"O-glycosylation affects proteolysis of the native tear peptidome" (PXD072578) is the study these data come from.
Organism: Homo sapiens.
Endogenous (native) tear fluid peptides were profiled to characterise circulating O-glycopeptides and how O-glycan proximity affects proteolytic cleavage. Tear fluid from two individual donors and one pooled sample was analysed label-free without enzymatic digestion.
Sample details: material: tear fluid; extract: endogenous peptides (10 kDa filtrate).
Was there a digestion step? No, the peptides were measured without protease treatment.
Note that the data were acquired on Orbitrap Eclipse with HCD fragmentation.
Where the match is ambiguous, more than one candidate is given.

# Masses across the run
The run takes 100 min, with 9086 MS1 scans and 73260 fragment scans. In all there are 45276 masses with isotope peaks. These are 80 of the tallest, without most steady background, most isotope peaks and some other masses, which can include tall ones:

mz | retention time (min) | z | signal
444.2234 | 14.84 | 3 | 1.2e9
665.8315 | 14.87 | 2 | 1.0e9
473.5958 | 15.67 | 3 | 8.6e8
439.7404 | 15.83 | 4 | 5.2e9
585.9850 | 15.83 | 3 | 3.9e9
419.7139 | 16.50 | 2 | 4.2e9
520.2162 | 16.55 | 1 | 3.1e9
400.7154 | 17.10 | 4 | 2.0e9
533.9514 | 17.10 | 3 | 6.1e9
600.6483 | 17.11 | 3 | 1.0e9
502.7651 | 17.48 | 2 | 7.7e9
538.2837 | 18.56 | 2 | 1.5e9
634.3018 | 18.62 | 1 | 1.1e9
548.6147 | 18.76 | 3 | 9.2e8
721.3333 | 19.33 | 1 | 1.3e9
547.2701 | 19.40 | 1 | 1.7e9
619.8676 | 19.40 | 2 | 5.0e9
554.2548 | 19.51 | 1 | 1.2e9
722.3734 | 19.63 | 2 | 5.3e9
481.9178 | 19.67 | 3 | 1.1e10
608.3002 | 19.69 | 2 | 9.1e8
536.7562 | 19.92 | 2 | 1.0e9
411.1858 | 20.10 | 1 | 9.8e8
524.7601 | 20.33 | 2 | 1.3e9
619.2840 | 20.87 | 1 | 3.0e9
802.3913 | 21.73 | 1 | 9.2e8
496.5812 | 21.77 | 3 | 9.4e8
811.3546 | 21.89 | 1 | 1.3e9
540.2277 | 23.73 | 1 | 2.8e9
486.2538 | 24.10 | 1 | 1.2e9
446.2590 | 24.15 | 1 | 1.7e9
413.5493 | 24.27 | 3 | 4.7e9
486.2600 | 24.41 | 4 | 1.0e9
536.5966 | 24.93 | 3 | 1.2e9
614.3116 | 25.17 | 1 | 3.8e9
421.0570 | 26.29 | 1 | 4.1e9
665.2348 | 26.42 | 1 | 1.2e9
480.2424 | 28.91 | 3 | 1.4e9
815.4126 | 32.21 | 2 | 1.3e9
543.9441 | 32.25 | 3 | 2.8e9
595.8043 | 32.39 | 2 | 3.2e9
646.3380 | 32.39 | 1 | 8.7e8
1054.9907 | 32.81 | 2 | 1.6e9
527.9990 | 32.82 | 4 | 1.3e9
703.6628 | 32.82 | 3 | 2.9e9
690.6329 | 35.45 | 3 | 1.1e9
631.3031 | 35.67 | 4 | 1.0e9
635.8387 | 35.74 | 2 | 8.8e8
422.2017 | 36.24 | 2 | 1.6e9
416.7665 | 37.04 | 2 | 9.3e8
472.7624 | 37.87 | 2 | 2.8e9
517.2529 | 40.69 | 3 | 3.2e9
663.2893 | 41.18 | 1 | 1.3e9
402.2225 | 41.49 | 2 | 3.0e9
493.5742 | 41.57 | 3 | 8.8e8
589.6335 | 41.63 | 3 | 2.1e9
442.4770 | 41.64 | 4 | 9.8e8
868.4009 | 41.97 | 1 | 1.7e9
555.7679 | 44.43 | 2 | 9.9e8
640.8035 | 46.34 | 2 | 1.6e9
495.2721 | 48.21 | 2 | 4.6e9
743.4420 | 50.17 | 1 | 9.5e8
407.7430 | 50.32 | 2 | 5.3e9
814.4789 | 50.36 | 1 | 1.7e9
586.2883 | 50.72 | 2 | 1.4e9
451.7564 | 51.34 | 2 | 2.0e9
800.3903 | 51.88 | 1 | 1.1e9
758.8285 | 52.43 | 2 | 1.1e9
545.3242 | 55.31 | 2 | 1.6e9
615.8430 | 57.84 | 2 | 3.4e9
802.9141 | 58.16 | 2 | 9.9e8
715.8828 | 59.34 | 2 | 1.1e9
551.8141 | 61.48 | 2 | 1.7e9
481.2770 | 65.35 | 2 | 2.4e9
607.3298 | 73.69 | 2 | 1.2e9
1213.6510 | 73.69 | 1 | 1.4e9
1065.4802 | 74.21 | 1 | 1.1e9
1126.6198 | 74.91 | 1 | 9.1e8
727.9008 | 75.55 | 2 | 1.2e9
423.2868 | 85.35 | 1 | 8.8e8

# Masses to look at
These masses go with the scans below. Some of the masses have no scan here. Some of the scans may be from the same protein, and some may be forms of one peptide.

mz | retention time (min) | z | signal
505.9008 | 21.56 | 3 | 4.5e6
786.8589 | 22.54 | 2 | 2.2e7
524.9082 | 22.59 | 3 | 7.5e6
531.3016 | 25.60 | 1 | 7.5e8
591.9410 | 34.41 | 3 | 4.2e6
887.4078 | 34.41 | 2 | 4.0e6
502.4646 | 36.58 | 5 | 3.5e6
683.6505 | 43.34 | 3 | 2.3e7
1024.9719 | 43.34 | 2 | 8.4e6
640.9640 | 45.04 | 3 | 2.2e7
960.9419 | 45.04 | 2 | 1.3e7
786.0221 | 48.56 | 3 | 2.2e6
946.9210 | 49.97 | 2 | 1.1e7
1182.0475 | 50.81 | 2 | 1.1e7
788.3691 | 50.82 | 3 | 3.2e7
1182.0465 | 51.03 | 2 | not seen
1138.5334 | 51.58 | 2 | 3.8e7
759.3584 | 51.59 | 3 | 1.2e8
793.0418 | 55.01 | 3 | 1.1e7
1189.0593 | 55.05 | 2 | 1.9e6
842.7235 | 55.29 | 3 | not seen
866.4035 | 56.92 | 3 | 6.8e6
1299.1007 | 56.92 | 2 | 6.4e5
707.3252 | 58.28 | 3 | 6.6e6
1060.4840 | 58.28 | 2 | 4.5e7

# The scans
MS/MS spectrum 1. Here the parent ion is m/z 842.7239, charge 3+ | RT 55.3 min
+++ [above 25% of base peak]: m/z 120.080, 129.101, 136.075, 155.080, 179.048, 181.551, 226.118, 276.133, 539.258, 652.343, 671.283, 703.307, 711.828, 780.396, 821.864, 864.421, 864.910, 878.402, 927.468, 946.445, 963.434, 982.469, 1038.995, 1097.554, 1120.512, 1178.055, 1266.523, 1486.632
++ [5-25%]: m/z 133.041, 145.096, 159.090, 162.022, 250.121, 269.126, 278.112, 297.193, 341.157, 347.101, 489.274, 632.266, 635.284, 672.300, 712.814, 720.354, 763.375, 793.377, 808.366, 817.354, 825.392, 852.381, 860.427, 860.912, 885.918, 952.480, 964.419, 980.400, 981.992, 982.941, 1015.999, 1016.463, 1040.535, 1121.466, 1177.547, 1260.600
Call: ATNYNAGDRSTDYGIFQINSRY (prob. 0.99)
Source protein: Lysozyme C (LYZ, P61626)
Peak labels:
539.258: y4
652.343: y5
780.396: y6
927.468: y7
1040.535: y8
1097.554: y9
860.427: y14^2
946.445: y16^2
1038.995: y18^2
1120.512: y19^2
1177.547: y20^2
635.284: b6
963.434: b9
1266.523: b12
1486.632: b14
763.375: y6-NH3
155.080: b2-H2O
269.126: b3-H2O
145.096: a2
250.121: int(NY-CO)
276.133: int(FQ)
278.112: int(NY)
120.080: imm F
136.075: imm Y
1178.055: y20^2 13C

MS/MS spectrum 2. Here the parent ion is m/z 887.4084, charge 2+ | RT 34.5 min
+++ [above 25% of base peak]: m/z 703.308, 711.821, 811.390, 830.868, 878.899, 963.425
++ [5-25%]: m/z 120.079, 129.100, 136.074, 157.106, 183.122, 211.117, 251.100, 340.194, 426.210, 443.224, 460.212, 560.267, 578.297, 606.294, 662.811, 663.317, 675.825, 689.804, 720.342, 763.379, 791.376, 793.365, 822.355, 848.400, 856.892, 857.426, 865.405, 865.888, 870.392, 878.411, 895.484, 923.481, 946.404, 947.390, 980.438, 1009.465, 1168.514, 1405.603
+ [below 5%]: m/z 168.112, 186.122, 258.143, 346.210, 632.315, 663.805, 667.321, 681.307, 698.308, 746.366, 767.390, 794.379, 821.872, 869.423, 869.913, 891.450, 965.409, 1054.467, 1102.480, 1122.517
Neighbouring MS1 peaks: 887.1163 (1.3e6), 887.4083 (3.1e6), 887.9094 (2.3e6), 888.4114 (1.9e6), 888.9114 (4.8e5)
Call: RATNYNAGDRSTDYGI (prob. 0.99)
Source protein: Lysozyme C (LYZ, P61626)
Peak labels:
811.390: y7
1054.467: y10
1168.514: y11
606.294: b5
720.342: b6
791.376: b7
848.400: b8
963.425: b9
560.267: b10^2
711.821: b13^2
793.365: b14^2
821.872: b15^2
794.379: y7-NH3
211.117: b2-NH3
426.210: b4-NH3
703.308: b6-NH3
946.404: b9-NH3
1405.603: b13-NH3
763.379: a7
878.411: prec-H2O^2
878.899: prec-NH3^2
460.212: int(DRST)
136.074: imm Y

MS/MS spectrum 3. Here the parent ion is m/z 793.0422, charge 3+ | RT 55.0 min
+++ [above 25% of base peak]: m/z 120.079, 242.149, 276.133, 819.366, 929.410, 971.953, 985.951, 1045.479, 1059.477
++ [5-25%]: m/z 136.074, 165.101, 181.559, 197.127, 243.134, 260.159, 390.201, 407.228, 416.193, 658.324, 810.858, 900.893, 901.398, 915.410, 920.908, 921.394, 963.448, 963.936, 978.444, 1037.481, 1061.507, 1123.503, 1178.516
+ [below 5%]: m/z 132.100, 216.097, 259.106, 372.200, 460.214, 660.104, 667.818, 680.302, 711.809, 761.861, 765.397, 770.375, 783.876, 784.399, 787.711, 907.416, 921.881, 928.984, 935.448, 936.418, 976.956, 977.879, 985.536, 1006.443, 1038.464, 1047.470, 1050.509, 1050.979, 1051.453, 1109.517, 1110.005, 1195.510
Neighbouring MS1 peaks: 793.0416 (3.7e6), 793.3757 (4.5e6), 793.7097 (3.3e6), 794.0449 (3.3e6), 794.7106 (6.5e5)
Call: NTRATNYNAGDRSTDYGIFQI (prob. 0.99)
Source protein: Lysozyme C (LYZ, P61626)
Peak labels:
132.100: y1
260.159: y2
407.228: y3
216.097: b2
372.200: b3
658.324: b6
935.448: b8
1178.516: b11
667.818: b12^2
761.861: b14^2
819.366: b15^2
900.893: b16^2
929.410: b17^2
985.951: b18^2
1059.477: b19^2
1123.503: b20^2
242.149: y2-H2O
243.134: y2-NH3
390.201: y3-NH3
1045.479: b10-H2O
810.858: b15-NH3^2
920.908: b17-NH3^2
976.956: b18-H2O^2
1050.979: b19-NH3^2
276.133: int(FQ)
460.214: int(DRST)
120.079: imm F
136.074: imm Y
901.398: b16^2 13C

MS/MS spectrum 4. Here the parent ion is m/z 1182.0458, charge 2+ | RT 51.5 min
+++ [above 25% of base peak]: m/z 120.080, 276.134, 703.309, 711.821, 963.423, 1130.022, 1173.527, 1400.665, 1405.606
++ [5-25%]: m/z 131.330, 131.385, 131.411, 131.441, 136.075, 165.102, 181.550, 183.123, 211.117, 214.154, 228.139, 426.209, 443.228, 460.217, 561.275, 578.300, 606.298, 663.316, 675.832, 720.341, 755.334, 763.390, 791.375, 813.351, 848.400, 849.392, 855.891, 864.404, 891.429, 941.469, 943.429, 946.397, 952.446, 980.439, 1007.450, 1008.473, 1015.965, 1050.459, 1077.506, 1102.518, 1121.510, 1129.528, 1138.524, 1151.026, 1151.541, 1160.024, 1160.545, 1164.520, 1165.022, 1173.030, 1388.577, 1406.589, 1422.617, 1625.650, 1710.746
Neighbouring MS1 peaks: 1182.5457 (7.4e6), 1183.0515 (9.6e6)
Against scan 2, this peptide measures about 589.27 Da heavier. Recurring here: scan 2's b5, b6, b7, b8, b9 and b13^2. Shifted by that mass: that scan's y7 to 1400.665 (y12 here).
Call: RATNYNAGDRSTDYGIFQINS (prob. 0.85)
Source protein: Lysozyme C (LYZ, P61626)
Peak labels:
941.469: y8
1400.665: y12
443.228: b4
606.298: b5
720.341: b6
791.375: b7
848.400: b8
963.423: b9
1422.617: b13
711.821: b13^2
1015.965: b18^2
1129.528: b20^2
211.117: b2-NH3
426.209: b4-NH3
703.309: b6-NH3
946.397: b9-NH3
1405.606: b13-NH3
813.351: b15-NH3^2
943.429: b17-NH3^2
1007.450: b18-NH3^2
578.300: a5
1173.030: prec-H2O^2
1173.527: prec-NH3^2
276.134: int(FQ)
120.080: imm F
136.075: imm Y
1130.022: b20^2 13C

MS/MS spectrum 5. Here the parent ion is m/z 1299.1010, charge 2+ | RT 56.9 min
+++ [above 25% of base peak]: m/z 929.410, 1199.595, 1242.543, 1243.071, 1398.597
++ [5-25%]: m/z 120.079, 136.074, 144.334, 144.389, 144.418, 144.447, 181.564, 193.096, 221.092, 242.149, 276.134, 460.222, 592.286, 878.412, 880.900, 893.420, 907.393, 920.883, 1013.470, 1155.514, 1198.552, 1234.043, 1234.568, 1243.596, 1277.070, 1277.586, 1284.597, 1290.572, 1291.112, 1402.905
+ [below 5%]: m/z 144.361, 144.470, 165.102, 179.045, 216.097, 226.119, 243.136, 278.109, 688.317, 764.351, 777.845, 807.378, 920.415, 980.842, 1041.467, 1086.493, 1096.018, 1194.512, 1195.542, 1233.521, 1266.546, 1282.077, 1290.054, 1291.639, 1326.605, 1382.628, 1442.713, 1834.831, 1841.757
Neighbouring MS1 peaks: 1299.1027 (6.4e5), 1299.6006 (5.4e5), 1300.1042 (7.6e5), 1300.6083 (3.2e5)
Relative to scan 3, the neutral mass is about 220.08 Da heavier. Shifted by that mass, divided by the ion's charge: scan 3's b3 to 592.286 (b5 here), b6 to 878.412 (b8 here), b8 to 1155.514 (b10 here), b11 to 1398.597 (b13 here), b12^2 to 777.845 (b14^2 here).
Call: GYNTRATNYNAGDRSTDYGIFQI (prob. 0.90)
Source protein: Lysozyme C (LYZ, P61626)
Peak labels:
1199.595: y10
1442.713: y13
221.092: b2
592.286: b5
878.412: b8
1041.467: b9
1155.514: b10
1398.597: b13
777.845: b14^2
929.410: b17^2
242.149: y2-H2O
243.136: y2-NH3
1266.546: b12-NH3
920.415: b17-H2O^2
920.883: b17-NH3^2
193.096: a2
1290.572: prec-NH3^2
216.097: int(NT)
276.134: int(FQ)
120.079: imm F
136.074: imm Y

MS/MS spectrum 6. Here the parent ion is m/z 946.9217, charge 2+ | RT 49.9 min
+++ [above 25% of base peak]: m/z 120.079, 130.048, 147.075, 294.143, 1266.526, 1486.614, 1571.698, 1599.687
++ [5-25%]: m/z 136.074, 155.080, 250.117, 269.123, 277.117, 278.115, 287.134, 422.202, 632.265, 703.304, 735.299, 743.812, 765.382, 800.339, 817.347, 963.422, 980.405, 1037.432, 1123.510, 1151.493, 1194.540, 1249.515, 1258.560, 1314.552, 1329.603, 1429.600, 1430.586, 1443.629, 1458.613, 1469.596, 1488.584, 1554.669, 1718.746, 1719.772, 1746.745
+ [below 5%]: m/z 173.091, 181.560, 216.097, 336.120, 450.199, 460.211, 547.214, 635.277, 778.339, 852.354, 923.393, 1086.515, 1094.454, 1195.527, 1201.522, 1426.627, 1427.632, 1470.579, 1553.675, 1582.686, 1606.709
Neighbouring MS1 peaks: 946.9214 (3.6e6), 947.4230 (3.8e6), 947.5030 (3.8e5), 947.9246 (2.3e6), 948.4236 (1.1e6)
Compared with scan 1, this peptide measures about 633.32 Da lighter. Recurring here: scan 1's b6, b9, b12 and b14. Shifted by that mass: that scan's y6 to 147.075 (y1 here), y7 to 294.143 (y2 here).
Call: ATNYNAGDRSTDYGIFQ (prob. 0.99)
Source protein: Lysozyme C (LYZ, P61626)
Peak labels:
147.075: y1
294.143: y2
1086.515: y9
1258.560: y11
1329.603: y12
1443.629: y13
1606.709: y14
173.091: b2
287.134: b3
450.199: b4
635.277: b6
963.422: b9
1151.493: b11
1266.526: b12
1429.600: b13
1486.614: b14
743.812: b14^2
1599.687: b15
1746.745: b16
130.048: y1-NH3
277.117: y2-NH3
1426.627: y13-NH3
852.354: y15-NH3^2
155.080: b2-H2O
269.123: b3-H2O
547.214: b5-NH3
1249.515: b12-NH3
1469.596: b14-NH3
735.299: b14-NH3^2
1582.686: b15-NH3
422.202: a4
1123.510: a11
1458.613: a14
1571.698: a15
216.097: int(TN)
336.120: int(DYG)
460.211: int(DRST)
120.079: imm F
136.074: imm Y
1427.632: y13-NH3 13C

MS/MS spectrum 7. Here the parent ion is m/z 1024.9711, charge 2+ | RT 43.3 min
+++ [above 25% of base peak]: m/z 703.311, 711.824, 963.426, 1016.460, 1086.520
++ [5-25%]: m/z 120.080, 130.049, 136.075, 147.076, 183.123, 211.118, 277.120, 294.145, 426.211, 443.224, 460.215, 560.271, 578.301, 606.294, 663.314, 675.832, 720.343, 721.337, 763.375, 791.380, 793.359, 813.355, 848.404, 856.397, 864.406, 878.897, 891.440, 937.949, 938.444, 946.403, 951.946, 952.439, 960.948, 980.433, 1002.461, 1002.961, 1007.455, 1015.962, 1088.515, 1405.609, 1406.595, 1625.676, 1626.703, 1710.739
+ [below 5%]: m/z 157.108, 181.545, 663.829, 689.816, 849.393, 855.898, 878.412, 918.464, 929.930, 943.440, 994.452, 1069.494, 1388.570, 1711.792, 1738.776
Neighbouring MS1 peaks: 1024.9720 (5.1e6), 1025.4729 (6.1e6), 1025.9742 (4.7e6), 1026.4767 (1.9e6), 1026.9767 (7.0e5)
Compared with scan 6, this peptide measures about 156.10 Da heavier. The peaks in common include scan 6's y1, y2 and y9. Moved by the same mass: scan 6's b4 to 606.294 (b5 here), b6 to 791.380 (b7 here).
Call: RATNYNAGDRSTDYGIFQ (prob. 0.99)
Source protein: Lysozyme C (LYZ, P61626)
Peak labels:
147.076: y1
294.145: y2
1086.520: y9
606.294: b5
720.343: b6
791.380: b7
848.404: b8
963.426: b9
560.271: b10^2
711.824: b13^2
793.359: b14^2
878.412: b16^2
951.946: b17^2
130.049: y1-NH3
277.120: y2-NH3
1069.494: y9-NH3
211.118: b2-NH3
426.211: b4-NH3
703.311: b6-NH3
946.403: b9-NH3
1405.609: b13-NH3
1625.676: b15-NH3
813.355: b15-NH3^2
1738.776: b16-NH3
943.440: b17-NH3^2
1015.962: prec-H2O^2
1016.460: prec-NH3^2
460.215: int(DRST)
120.080: imm F
136.075: imm Y

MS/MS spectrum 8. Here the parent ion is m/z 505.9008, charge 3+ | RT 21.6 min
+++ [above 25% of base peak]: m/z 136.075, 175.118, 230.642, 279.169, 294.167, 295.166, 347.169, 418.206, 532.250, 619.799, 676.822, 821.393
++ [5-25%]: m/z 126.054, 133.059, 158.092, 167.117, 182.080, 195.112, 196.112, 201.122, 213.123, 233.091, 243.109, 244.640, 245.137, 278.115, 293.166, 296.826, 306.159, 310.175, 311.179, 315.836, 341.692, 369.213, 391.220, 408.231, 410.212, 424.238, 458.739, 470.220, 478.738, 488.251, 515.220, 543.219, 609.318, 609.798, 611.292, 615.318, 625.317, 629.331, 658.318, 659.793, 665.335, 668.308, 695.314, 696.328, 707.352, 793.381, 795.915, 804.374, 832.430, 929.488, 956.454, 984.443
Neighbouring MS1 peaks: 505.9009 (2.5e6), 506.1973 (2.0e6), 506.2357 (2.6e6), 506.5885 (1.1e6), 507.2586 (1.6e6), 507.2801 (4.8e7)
Call: YNTRATNYNAGDR (prob. 0.99)
Source protein: Lysozyme C (LYZ, P61626)
Peak labels:
175.118: y1
347.169: y3
418.206: y4
532.250: y5
695.314: y6
619.799: y11^2
676.822: y12^2
278.115: b2
707.352: b6
821.393: b7
158.092: y1-NH3
515.220: y5-NH3
611.292: y11-NH3^2
668.308: y12-NH3^2
804.374: b7-NH3
243.109: int(NAG)
136.075: imm Y

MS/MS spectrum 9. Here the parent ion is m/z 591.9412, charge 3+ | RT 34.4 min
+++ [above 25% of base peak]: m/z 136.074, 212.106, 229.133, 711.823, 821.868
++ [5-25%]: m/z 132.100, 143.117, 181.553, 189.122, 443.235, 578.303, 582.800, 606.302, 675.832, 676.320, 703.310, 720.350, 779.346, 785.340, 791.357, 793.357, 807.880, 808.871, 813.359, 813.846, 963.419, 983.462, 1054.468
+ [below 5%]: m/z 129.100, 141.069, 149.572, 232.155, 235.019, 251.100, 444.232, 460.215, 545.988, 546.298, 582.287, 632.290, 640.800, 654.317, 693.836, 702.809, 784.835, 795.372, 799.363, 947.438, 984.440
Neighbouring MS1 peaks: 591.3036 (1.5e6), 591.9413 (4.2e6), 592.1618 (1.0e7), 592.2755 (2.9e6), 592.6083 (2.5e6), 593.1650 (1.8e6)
The same neutral mass as scan 2, at another charge and at about the same time. Shared peaks include that scan's b5, b6, b9, b13^2, b14^2, b15^2 and y10.
Call: RATNYNAGDRSTDYGI (prob. 0.99)
Source protein: Lysozyme C (LYZ, P61626)
Peak labels:
132.100: y1
189.122: y2
983.462: y9
1054.468: y10
443.235: b4
606.302: b5
720.350: b6
963.419: b9
654.317: b12^2
711.823: b13^2
793.357: b14^2
821.868: b15^2
703.310: b6-NH3
702.809: b13-H2O^2
784.835: b14-NH3^2
813.359: b15-NH3^2
578.303: a5
460.215: int(DRST)
136.074: imm Y
785.340: b14-NH3^2 13C

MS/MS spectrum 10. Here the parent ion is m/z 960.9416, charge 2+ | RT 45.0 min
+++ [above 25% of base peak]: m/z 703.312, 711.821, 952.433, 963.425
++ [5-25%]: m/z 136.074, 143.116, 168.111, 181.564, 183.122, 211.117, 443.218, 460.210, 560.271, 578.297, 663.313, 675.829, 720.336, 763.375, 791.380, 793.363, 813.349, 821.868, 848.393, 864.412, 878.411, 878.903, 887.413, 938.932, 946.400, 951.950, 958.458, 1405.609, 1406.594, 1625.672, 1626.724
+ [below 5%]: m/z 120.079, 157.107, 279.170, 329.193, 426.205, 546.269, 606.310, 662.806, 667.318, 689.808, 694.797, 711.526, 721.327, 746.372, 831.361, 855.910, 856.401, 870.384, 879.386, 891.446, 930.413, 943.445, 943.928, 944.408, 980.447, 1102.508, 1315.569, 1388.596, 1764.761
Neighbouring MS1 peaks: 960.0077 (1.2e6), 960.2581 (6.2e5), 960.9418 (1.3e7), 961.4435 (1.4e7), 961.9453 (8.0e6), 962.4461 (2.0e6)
Compared with scan 7, this peptide measures about 128.06 Da lighter. The peaks in common include that scan's b6, b7, b8, b9, b10^2, b13^2, b14^2 and b16^2. Shifted by that mass: that scan's y9 to 958.458 (y8 here).
Call: RATNYNAGDRSTDYGIF (prob. 0.99)
Source protein: Lysozyme C (LYZ, P61626)
Peak labels:
279.170: y2
958.458: y8
1315.569: y12
1764.761: y16
329.193: b3
606.310: b5
720.336: b6
791.380: b7
848.393: b8
963.425: b9
560.271: b10^2
711.821: b13^2
793.363: b14^2
821.868: b15^2
878.411: b16^2
211.117: b2-NH3
426.205: b4-NH3
703.312: b6-NH3
831.361: b8-NH3
946.400: b9-NH3
1102.508: b10-NH3
1405.609: b13-NH3
1625.672: b15-NH3
813.349: b15-NH3^2
951.950: prec-H2O^2
952.433: prec-NH3^2
120.079: imm F
136.074: imm Y

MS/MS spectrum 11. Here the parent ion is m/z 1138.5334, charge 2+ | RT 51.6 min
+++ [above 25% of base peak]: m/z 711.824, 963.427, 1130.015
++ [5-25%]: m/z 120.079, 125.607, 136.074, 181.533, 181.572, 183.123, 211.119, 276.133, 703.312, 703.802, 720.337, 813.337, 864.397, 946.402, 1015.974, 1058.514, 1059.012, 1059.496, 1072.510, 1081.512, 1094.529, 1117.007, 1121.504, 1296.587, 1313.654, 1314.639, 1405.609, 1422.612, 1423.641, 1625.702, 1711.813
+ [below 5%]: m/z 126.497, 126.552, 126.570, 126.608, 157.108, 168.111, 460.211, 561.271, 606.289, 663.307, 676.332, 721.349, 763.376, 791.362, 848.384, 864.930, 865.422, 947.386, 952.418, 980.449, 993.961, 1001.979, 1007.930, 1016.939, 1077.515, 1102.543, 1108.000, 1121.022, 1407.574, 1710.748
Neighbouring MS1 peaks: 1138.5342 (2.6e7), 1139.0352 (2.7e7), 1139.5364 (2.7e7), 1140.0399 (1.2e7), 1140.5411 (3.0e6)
Relative to scan 4, the neutral mass is about 87.02 Da lighter. Recurring here: that scan's b5, b6, b9, b13, b13^2 and b18^2. Moved by the same mass: that scan's y12 to 1313.654 (y11 here).
Call: RATNYNAGDRSTDYGIFQIN (prob. 0.90)
Source protein: Lysozyme C (LYZ, P61626)
Peak labels:
1313.654: y11
606.289: b5
720.337: b6
963.427: b9
1422.612: b13
711.824: b13^2
1015.974: b18^2
1072.510: b19^2
211.119: b2-NH3
703.312: b6-NH3
946.402: b9-NH3
1405.609: b13-NH3
1625.702: b15-NH3
813.337: b15-NH3^2
1130.015: prec-NH3^2
276.133: int(FQ)
120.079: imm F
136.074: imm Y

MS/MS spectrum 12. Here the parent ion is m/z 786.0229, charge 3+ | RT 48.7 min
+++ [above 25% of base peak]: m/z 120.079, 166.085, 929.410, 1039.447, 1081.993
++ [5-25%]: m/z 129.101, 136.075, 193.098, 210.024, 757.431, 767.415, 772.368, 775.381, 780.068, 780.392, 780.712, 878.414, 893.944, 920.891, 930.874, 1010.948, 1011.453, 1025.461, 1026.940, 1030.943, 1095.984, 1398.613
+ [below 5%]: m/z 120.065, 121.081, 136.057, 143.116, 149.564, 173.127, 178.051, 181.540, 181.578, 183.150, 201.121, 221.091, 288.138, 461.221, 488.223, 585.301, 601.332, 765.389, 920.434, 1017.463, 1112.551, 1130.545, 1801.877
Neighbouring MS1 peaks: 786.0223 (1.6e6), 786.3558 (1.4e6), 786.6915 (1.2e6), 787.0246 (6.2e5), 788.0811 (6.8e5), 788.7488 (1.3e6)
Relative to scan 5, this peptide measures about 241.14 Da lighter. Shared peaks include scan 5's b2, b8, b13 and b17^2.
Call: GYNTRATNYNAGDRSTDYGIF (prob. 0.90)
Source protein: Lysozyme C (LYZ, P61626)
Peak labels:
166.085: y1
1011.453: y18^2
221.091: b2
878.414: b8
1398.613: b13
929.410: b17^2
1010.948: b18^2
1039.447: b19^2
1095.984: b20^2
920.891: b17-NH3^2
1030.943: b19-NH3^2
193.098: a2
120.079: imm F
136.075: imm Y
121.081: imm F 13C

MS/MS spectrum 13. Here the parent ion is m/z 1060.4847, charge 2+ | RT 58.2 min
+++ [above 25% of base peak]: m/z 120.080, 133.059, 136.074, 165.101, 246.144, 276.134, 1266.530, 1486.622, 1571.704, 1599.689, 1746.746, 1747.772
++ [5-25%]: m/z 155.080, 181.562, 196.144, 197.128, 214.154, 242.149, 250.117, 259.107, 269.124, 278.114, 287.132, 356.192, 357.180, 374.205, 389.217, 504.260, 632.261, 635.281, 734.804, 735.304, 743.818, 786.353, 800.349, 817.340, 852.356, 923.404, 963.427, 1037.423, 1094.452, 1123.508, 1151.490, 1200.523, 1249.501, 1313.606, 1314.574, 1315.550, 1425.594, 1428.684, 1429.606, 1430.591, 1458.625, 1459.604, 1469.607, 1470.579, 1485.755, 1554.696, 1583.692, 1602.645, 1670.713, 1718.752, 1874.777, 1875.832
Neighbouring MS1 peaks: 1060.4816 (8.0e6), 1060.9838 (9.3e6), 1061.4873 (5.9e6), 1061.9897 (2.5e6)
Against scan 6, the neutral mass is about 227.13 Da heavier. Shared peaks include scan 6's b9, b11, b12, b13, b14, b14^2, b15 and b16. Shifted by that mass: scan 6's y1 to 374.205 (y3 here).
Call: ATNYNAGDRSTDYGIFQIN (prob. 0.99)
Source protein: Lysozyme C (LYZ, P61626)
Peak labels:
133.059: y1
246.144: y2
374.205: y3
1428.684: y12
287.132: b3
635.281: b6
963.427: b9
1151.490: b11
1266.530: b12
1429.606: b13
1486.622: b14
743.818: b14^2
1599.689: b15
800.349: b15^2
1746.746: b16
356.192: y3-H2O
357.180: y3-NH3
155.080: b2-H2O
269.124: b3-H2O
1249.501: b12-NH3
1469.607: b14-NH3
734.804: b14-H2O^2
735.304: b14-NH3^2
1123.508: a11
1458.625: a14
1571.704: a15
214.154: int(QI-CO)
242.149: int(QI)
250.117: int(NY-CO)
276.134: int(FQ)
278.114: int(NY)
389.217: int(IFQ)
120.080: imm F
136.074: imm Y

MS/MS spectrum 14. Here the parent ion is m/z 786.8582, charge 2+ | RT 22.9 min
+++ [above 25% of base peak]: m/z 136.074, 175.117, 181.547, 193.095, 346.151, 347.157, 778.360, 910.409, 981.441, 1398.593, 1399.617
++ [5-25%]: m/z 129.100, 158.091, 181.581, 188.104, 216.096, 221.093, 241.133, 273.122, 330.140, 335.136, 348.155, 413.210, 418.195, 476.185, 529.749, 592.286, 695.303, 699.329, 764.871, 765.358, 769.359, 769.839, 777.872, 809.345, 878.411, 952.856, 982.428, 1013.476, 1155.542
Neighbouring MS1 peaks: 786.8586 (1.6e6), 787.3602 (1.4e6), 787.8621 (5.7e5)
Relative to scan 8, the neutral mass is about 57.02 Da heavier. Shared peaks include scan 8's y1 and y6. Shifted by that mass: that scan's b2 to 335.136 (b3 here), b7 to 878.411 (b8 here).
Call: GYNTRATNYNAGDR (prob. 0.99)
Source protein: Lysozyme C (LYZ, P61626)
Peak labels:
175.117: y1
695.303: y6
809.345: y7
910.409: y8
981.441: y9
221.093: b2
335.136: b3
592.286: b5
878.411: b8
1398.593: b13
158.091: y1-NH3
273.122: y2-NH3
330.140: y3-NH3
193.095: a2
778.360: prec-NH3^2
188.104: int(NT-CO)
216.096: int(NT)
136.074: imm Y

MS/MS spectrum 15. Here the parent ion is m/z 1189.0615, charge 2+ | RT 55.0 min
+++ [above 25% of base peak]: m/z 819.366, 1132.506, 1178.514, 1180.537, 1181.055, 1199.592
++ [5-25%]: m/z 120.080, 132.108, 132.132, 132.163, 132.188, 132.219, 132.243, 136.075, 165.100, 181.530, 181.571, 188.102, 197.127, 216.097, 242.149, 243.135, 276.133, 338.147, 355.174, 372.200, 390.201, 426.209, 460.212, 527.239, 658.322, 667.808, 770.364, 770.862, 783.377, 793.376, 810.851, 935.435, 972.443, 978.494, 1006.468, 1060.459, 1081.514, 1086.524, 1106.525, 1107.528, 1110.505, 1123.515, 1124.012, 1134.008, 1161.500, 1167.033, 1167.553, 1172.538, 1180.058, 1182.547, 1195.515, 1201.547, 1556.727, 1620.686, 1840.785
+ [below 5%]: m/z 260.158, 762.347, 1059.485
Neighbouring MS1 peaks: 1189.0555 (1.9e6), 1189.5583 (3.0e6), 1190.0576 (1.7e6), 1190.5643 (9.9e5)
The same neutral mass as scan 3, in a different charge state and at about the same time. Shared peaks include scan 3's b6, b8, b11, b12^2, b15^2, b19^2, b20^2 and y2.
Call: NTRATNYNAGDRSTDYGIFQI (prob. 0.99)
Source protein: Lysozyme C (LYZ, P61626)
Peak labels:
260.158: y2
1199.592: y10
1556.727: y14
1081.514: y19^2
216.097: b2
372.200: b3
658.322: b6
935.435: b8
1006.468: b9
1178.514: b11
667.808: b12^2
819.366: b15^2
1059.485: b19^2
1123.515: b20^2
242.149: y2-H2O
243.135: y2-NH3
390.201: y3-NH3
770.364: y14-NH3^2
355.174: b3-NH3
426.209: b4-NH3
1161.500: b11-NH3
1620.686: b15-NH3
810.851: b15-NH3^2
1840.785: b17-NH3
188.102: a2
1180.058: prec-H2O^2
1180.537: prec-NH3^2
276.133: int(FQ)
460.212: int(DRST)
120.080: imm F
136.075: imm Y
770.862: y14-NH3^2 13C
1124.012: b20^2 13C

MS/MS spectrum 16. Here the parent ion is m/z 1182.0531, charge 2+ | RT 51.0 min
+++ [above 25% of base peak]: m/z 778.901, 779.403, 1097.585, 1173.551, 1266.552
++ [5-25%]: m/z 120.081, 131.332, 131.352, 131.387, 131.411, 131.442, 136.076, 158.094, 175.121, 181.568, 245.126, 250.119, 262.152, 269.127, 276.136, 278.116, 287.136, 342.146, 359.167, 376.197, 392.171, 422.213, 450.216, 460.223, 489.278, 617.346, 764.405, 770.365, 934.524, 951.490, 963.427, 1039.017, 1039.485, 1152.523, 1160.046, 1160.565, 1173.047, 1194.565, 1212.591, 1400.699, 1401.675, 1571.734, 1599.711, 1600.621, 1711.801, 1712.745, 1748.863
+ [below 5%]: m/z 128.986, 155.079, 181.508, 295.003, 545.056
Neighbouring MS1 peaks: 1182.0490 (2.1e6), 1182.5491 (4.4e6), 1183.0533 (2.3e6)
Compared with scan 1, this peptide measures about 163.06 Da lighter. Shared peaks include that scan's b9. Shifted by that mass, divided by the ion's charge: that scan's y4 to 376.197 (y3 here), y5 to 489.278 (y4 here), y6 to 617.346 (y5 here), y7 to 764.405 (y6 here), y14^2 to 778.901 (y13^2 here).
Call: ATNYNAGDRSTDYGIFQINSR (prob. 0.99)
Source protein: Lysozyme C (LYZ, P61626)
Peak labels:
175.121: y1
262.152: y2
376.197: y3
489.278: y4
617.346: y5
764.405: y6
934.524: y8
1097.585: y9
1212.591: y10
1400.699: y12
778.901: y13^2
1039.017: y18^2
287.136: b3
963.427: b9
1266.552: b12
1599.711: b15
158.094: y1-NH3
245.126: y2-NH3
359.167: y3-NH3
1711.801: y15-NH3
155.079: b2-H2O
269.127: b3-H2O
1173.047: prec-H2O^2
1173.551: prec-NH3^2
250.119: int(NY-CO)
276.136: int(FQ)
278.116: int(NY)
120.081: imm F
136.076: imm Y
779.403: y13^2 13C

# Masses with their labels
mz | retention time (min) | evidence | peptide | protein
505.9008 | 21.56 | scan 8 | YNTRATNYNAGDR | LYZ
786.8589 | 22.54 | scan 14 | GYNTRATNYNAGDR | LYZ
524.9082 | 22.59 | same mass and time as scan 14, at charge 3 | GYNTRATNYNAGDR | LYZ
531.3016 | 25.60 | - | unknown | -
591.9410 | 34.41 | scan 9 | RATNYNAGDRSTDYGI | LYZ
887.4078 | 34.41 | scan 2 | RATNYNAGDRSTDYGI | LYZ
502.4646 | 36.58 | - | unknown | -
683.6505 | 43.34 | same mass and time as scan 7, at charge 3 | RATNYNAGDRSTDYGIFQ | LYZ
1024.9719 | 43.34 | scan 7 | RATNYNAGDRSTDYGIFQ | LYZ
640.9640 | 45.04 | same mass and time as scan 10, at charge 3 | RATNYNAGDRSTDYGIF | LYZ
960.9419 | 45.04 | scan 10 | RATNYNAGDRSTDYGIF | LYZ
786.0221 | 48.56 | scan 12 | GYNTRATNYNAGDRSTDYGIF | LYZ
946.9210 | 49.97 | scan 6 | ATNYNAGDRSTDYGIFQ | LYZ
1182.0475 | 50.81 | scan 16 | ATNYNAGDRSTDYGIFQINSR | LYZ
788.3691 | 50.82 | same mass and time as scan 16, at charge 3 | ATNYNAGDRSTDYGIFQINSR | LYZ
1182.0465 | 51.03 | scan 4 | RATNYNAGDRSTDYGIFQINS | LYZ
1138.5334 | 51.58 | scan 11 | RATNYNAGDRSTDYGIFQIN | LYZ
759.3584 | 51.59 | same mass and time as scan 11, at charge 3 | RATNYNAGDRSTDYGIFQIN | LYZ
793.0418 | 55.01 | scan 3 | NTRATNYNAGDRSTDYGIFQI | LYZ
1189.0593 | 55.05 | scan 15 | NTRATNYNAGDRSTDYGIFQI | LYZ
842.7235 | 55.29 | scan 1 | ATNYNAGDRSTDYGIFQINSRY | LYZ
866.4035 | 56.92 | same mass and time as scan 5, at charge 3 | GYNTRATNYNAGDRSTDYGIFQI | LYZ
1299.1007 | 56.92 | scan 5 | GYNTRATNYNAGDRSTDYGIFQI | LYZ
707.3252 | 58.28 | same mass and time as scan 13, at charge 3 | ATNYNAGDRSTDYGIFQIN | LYZ
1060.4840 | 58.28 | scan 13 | ATNYNAGDRSTDYGIFQIN | LYZ

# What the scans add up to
- Scans 1, 2, 3, 4, 5, 6, 7, 8, 9, 10, 11, 12, 13, 14, 15 and 16: 14 peptides of Lysozyme C (LYZ, P61626). These scans cover residues 55-81 of its 148 residues.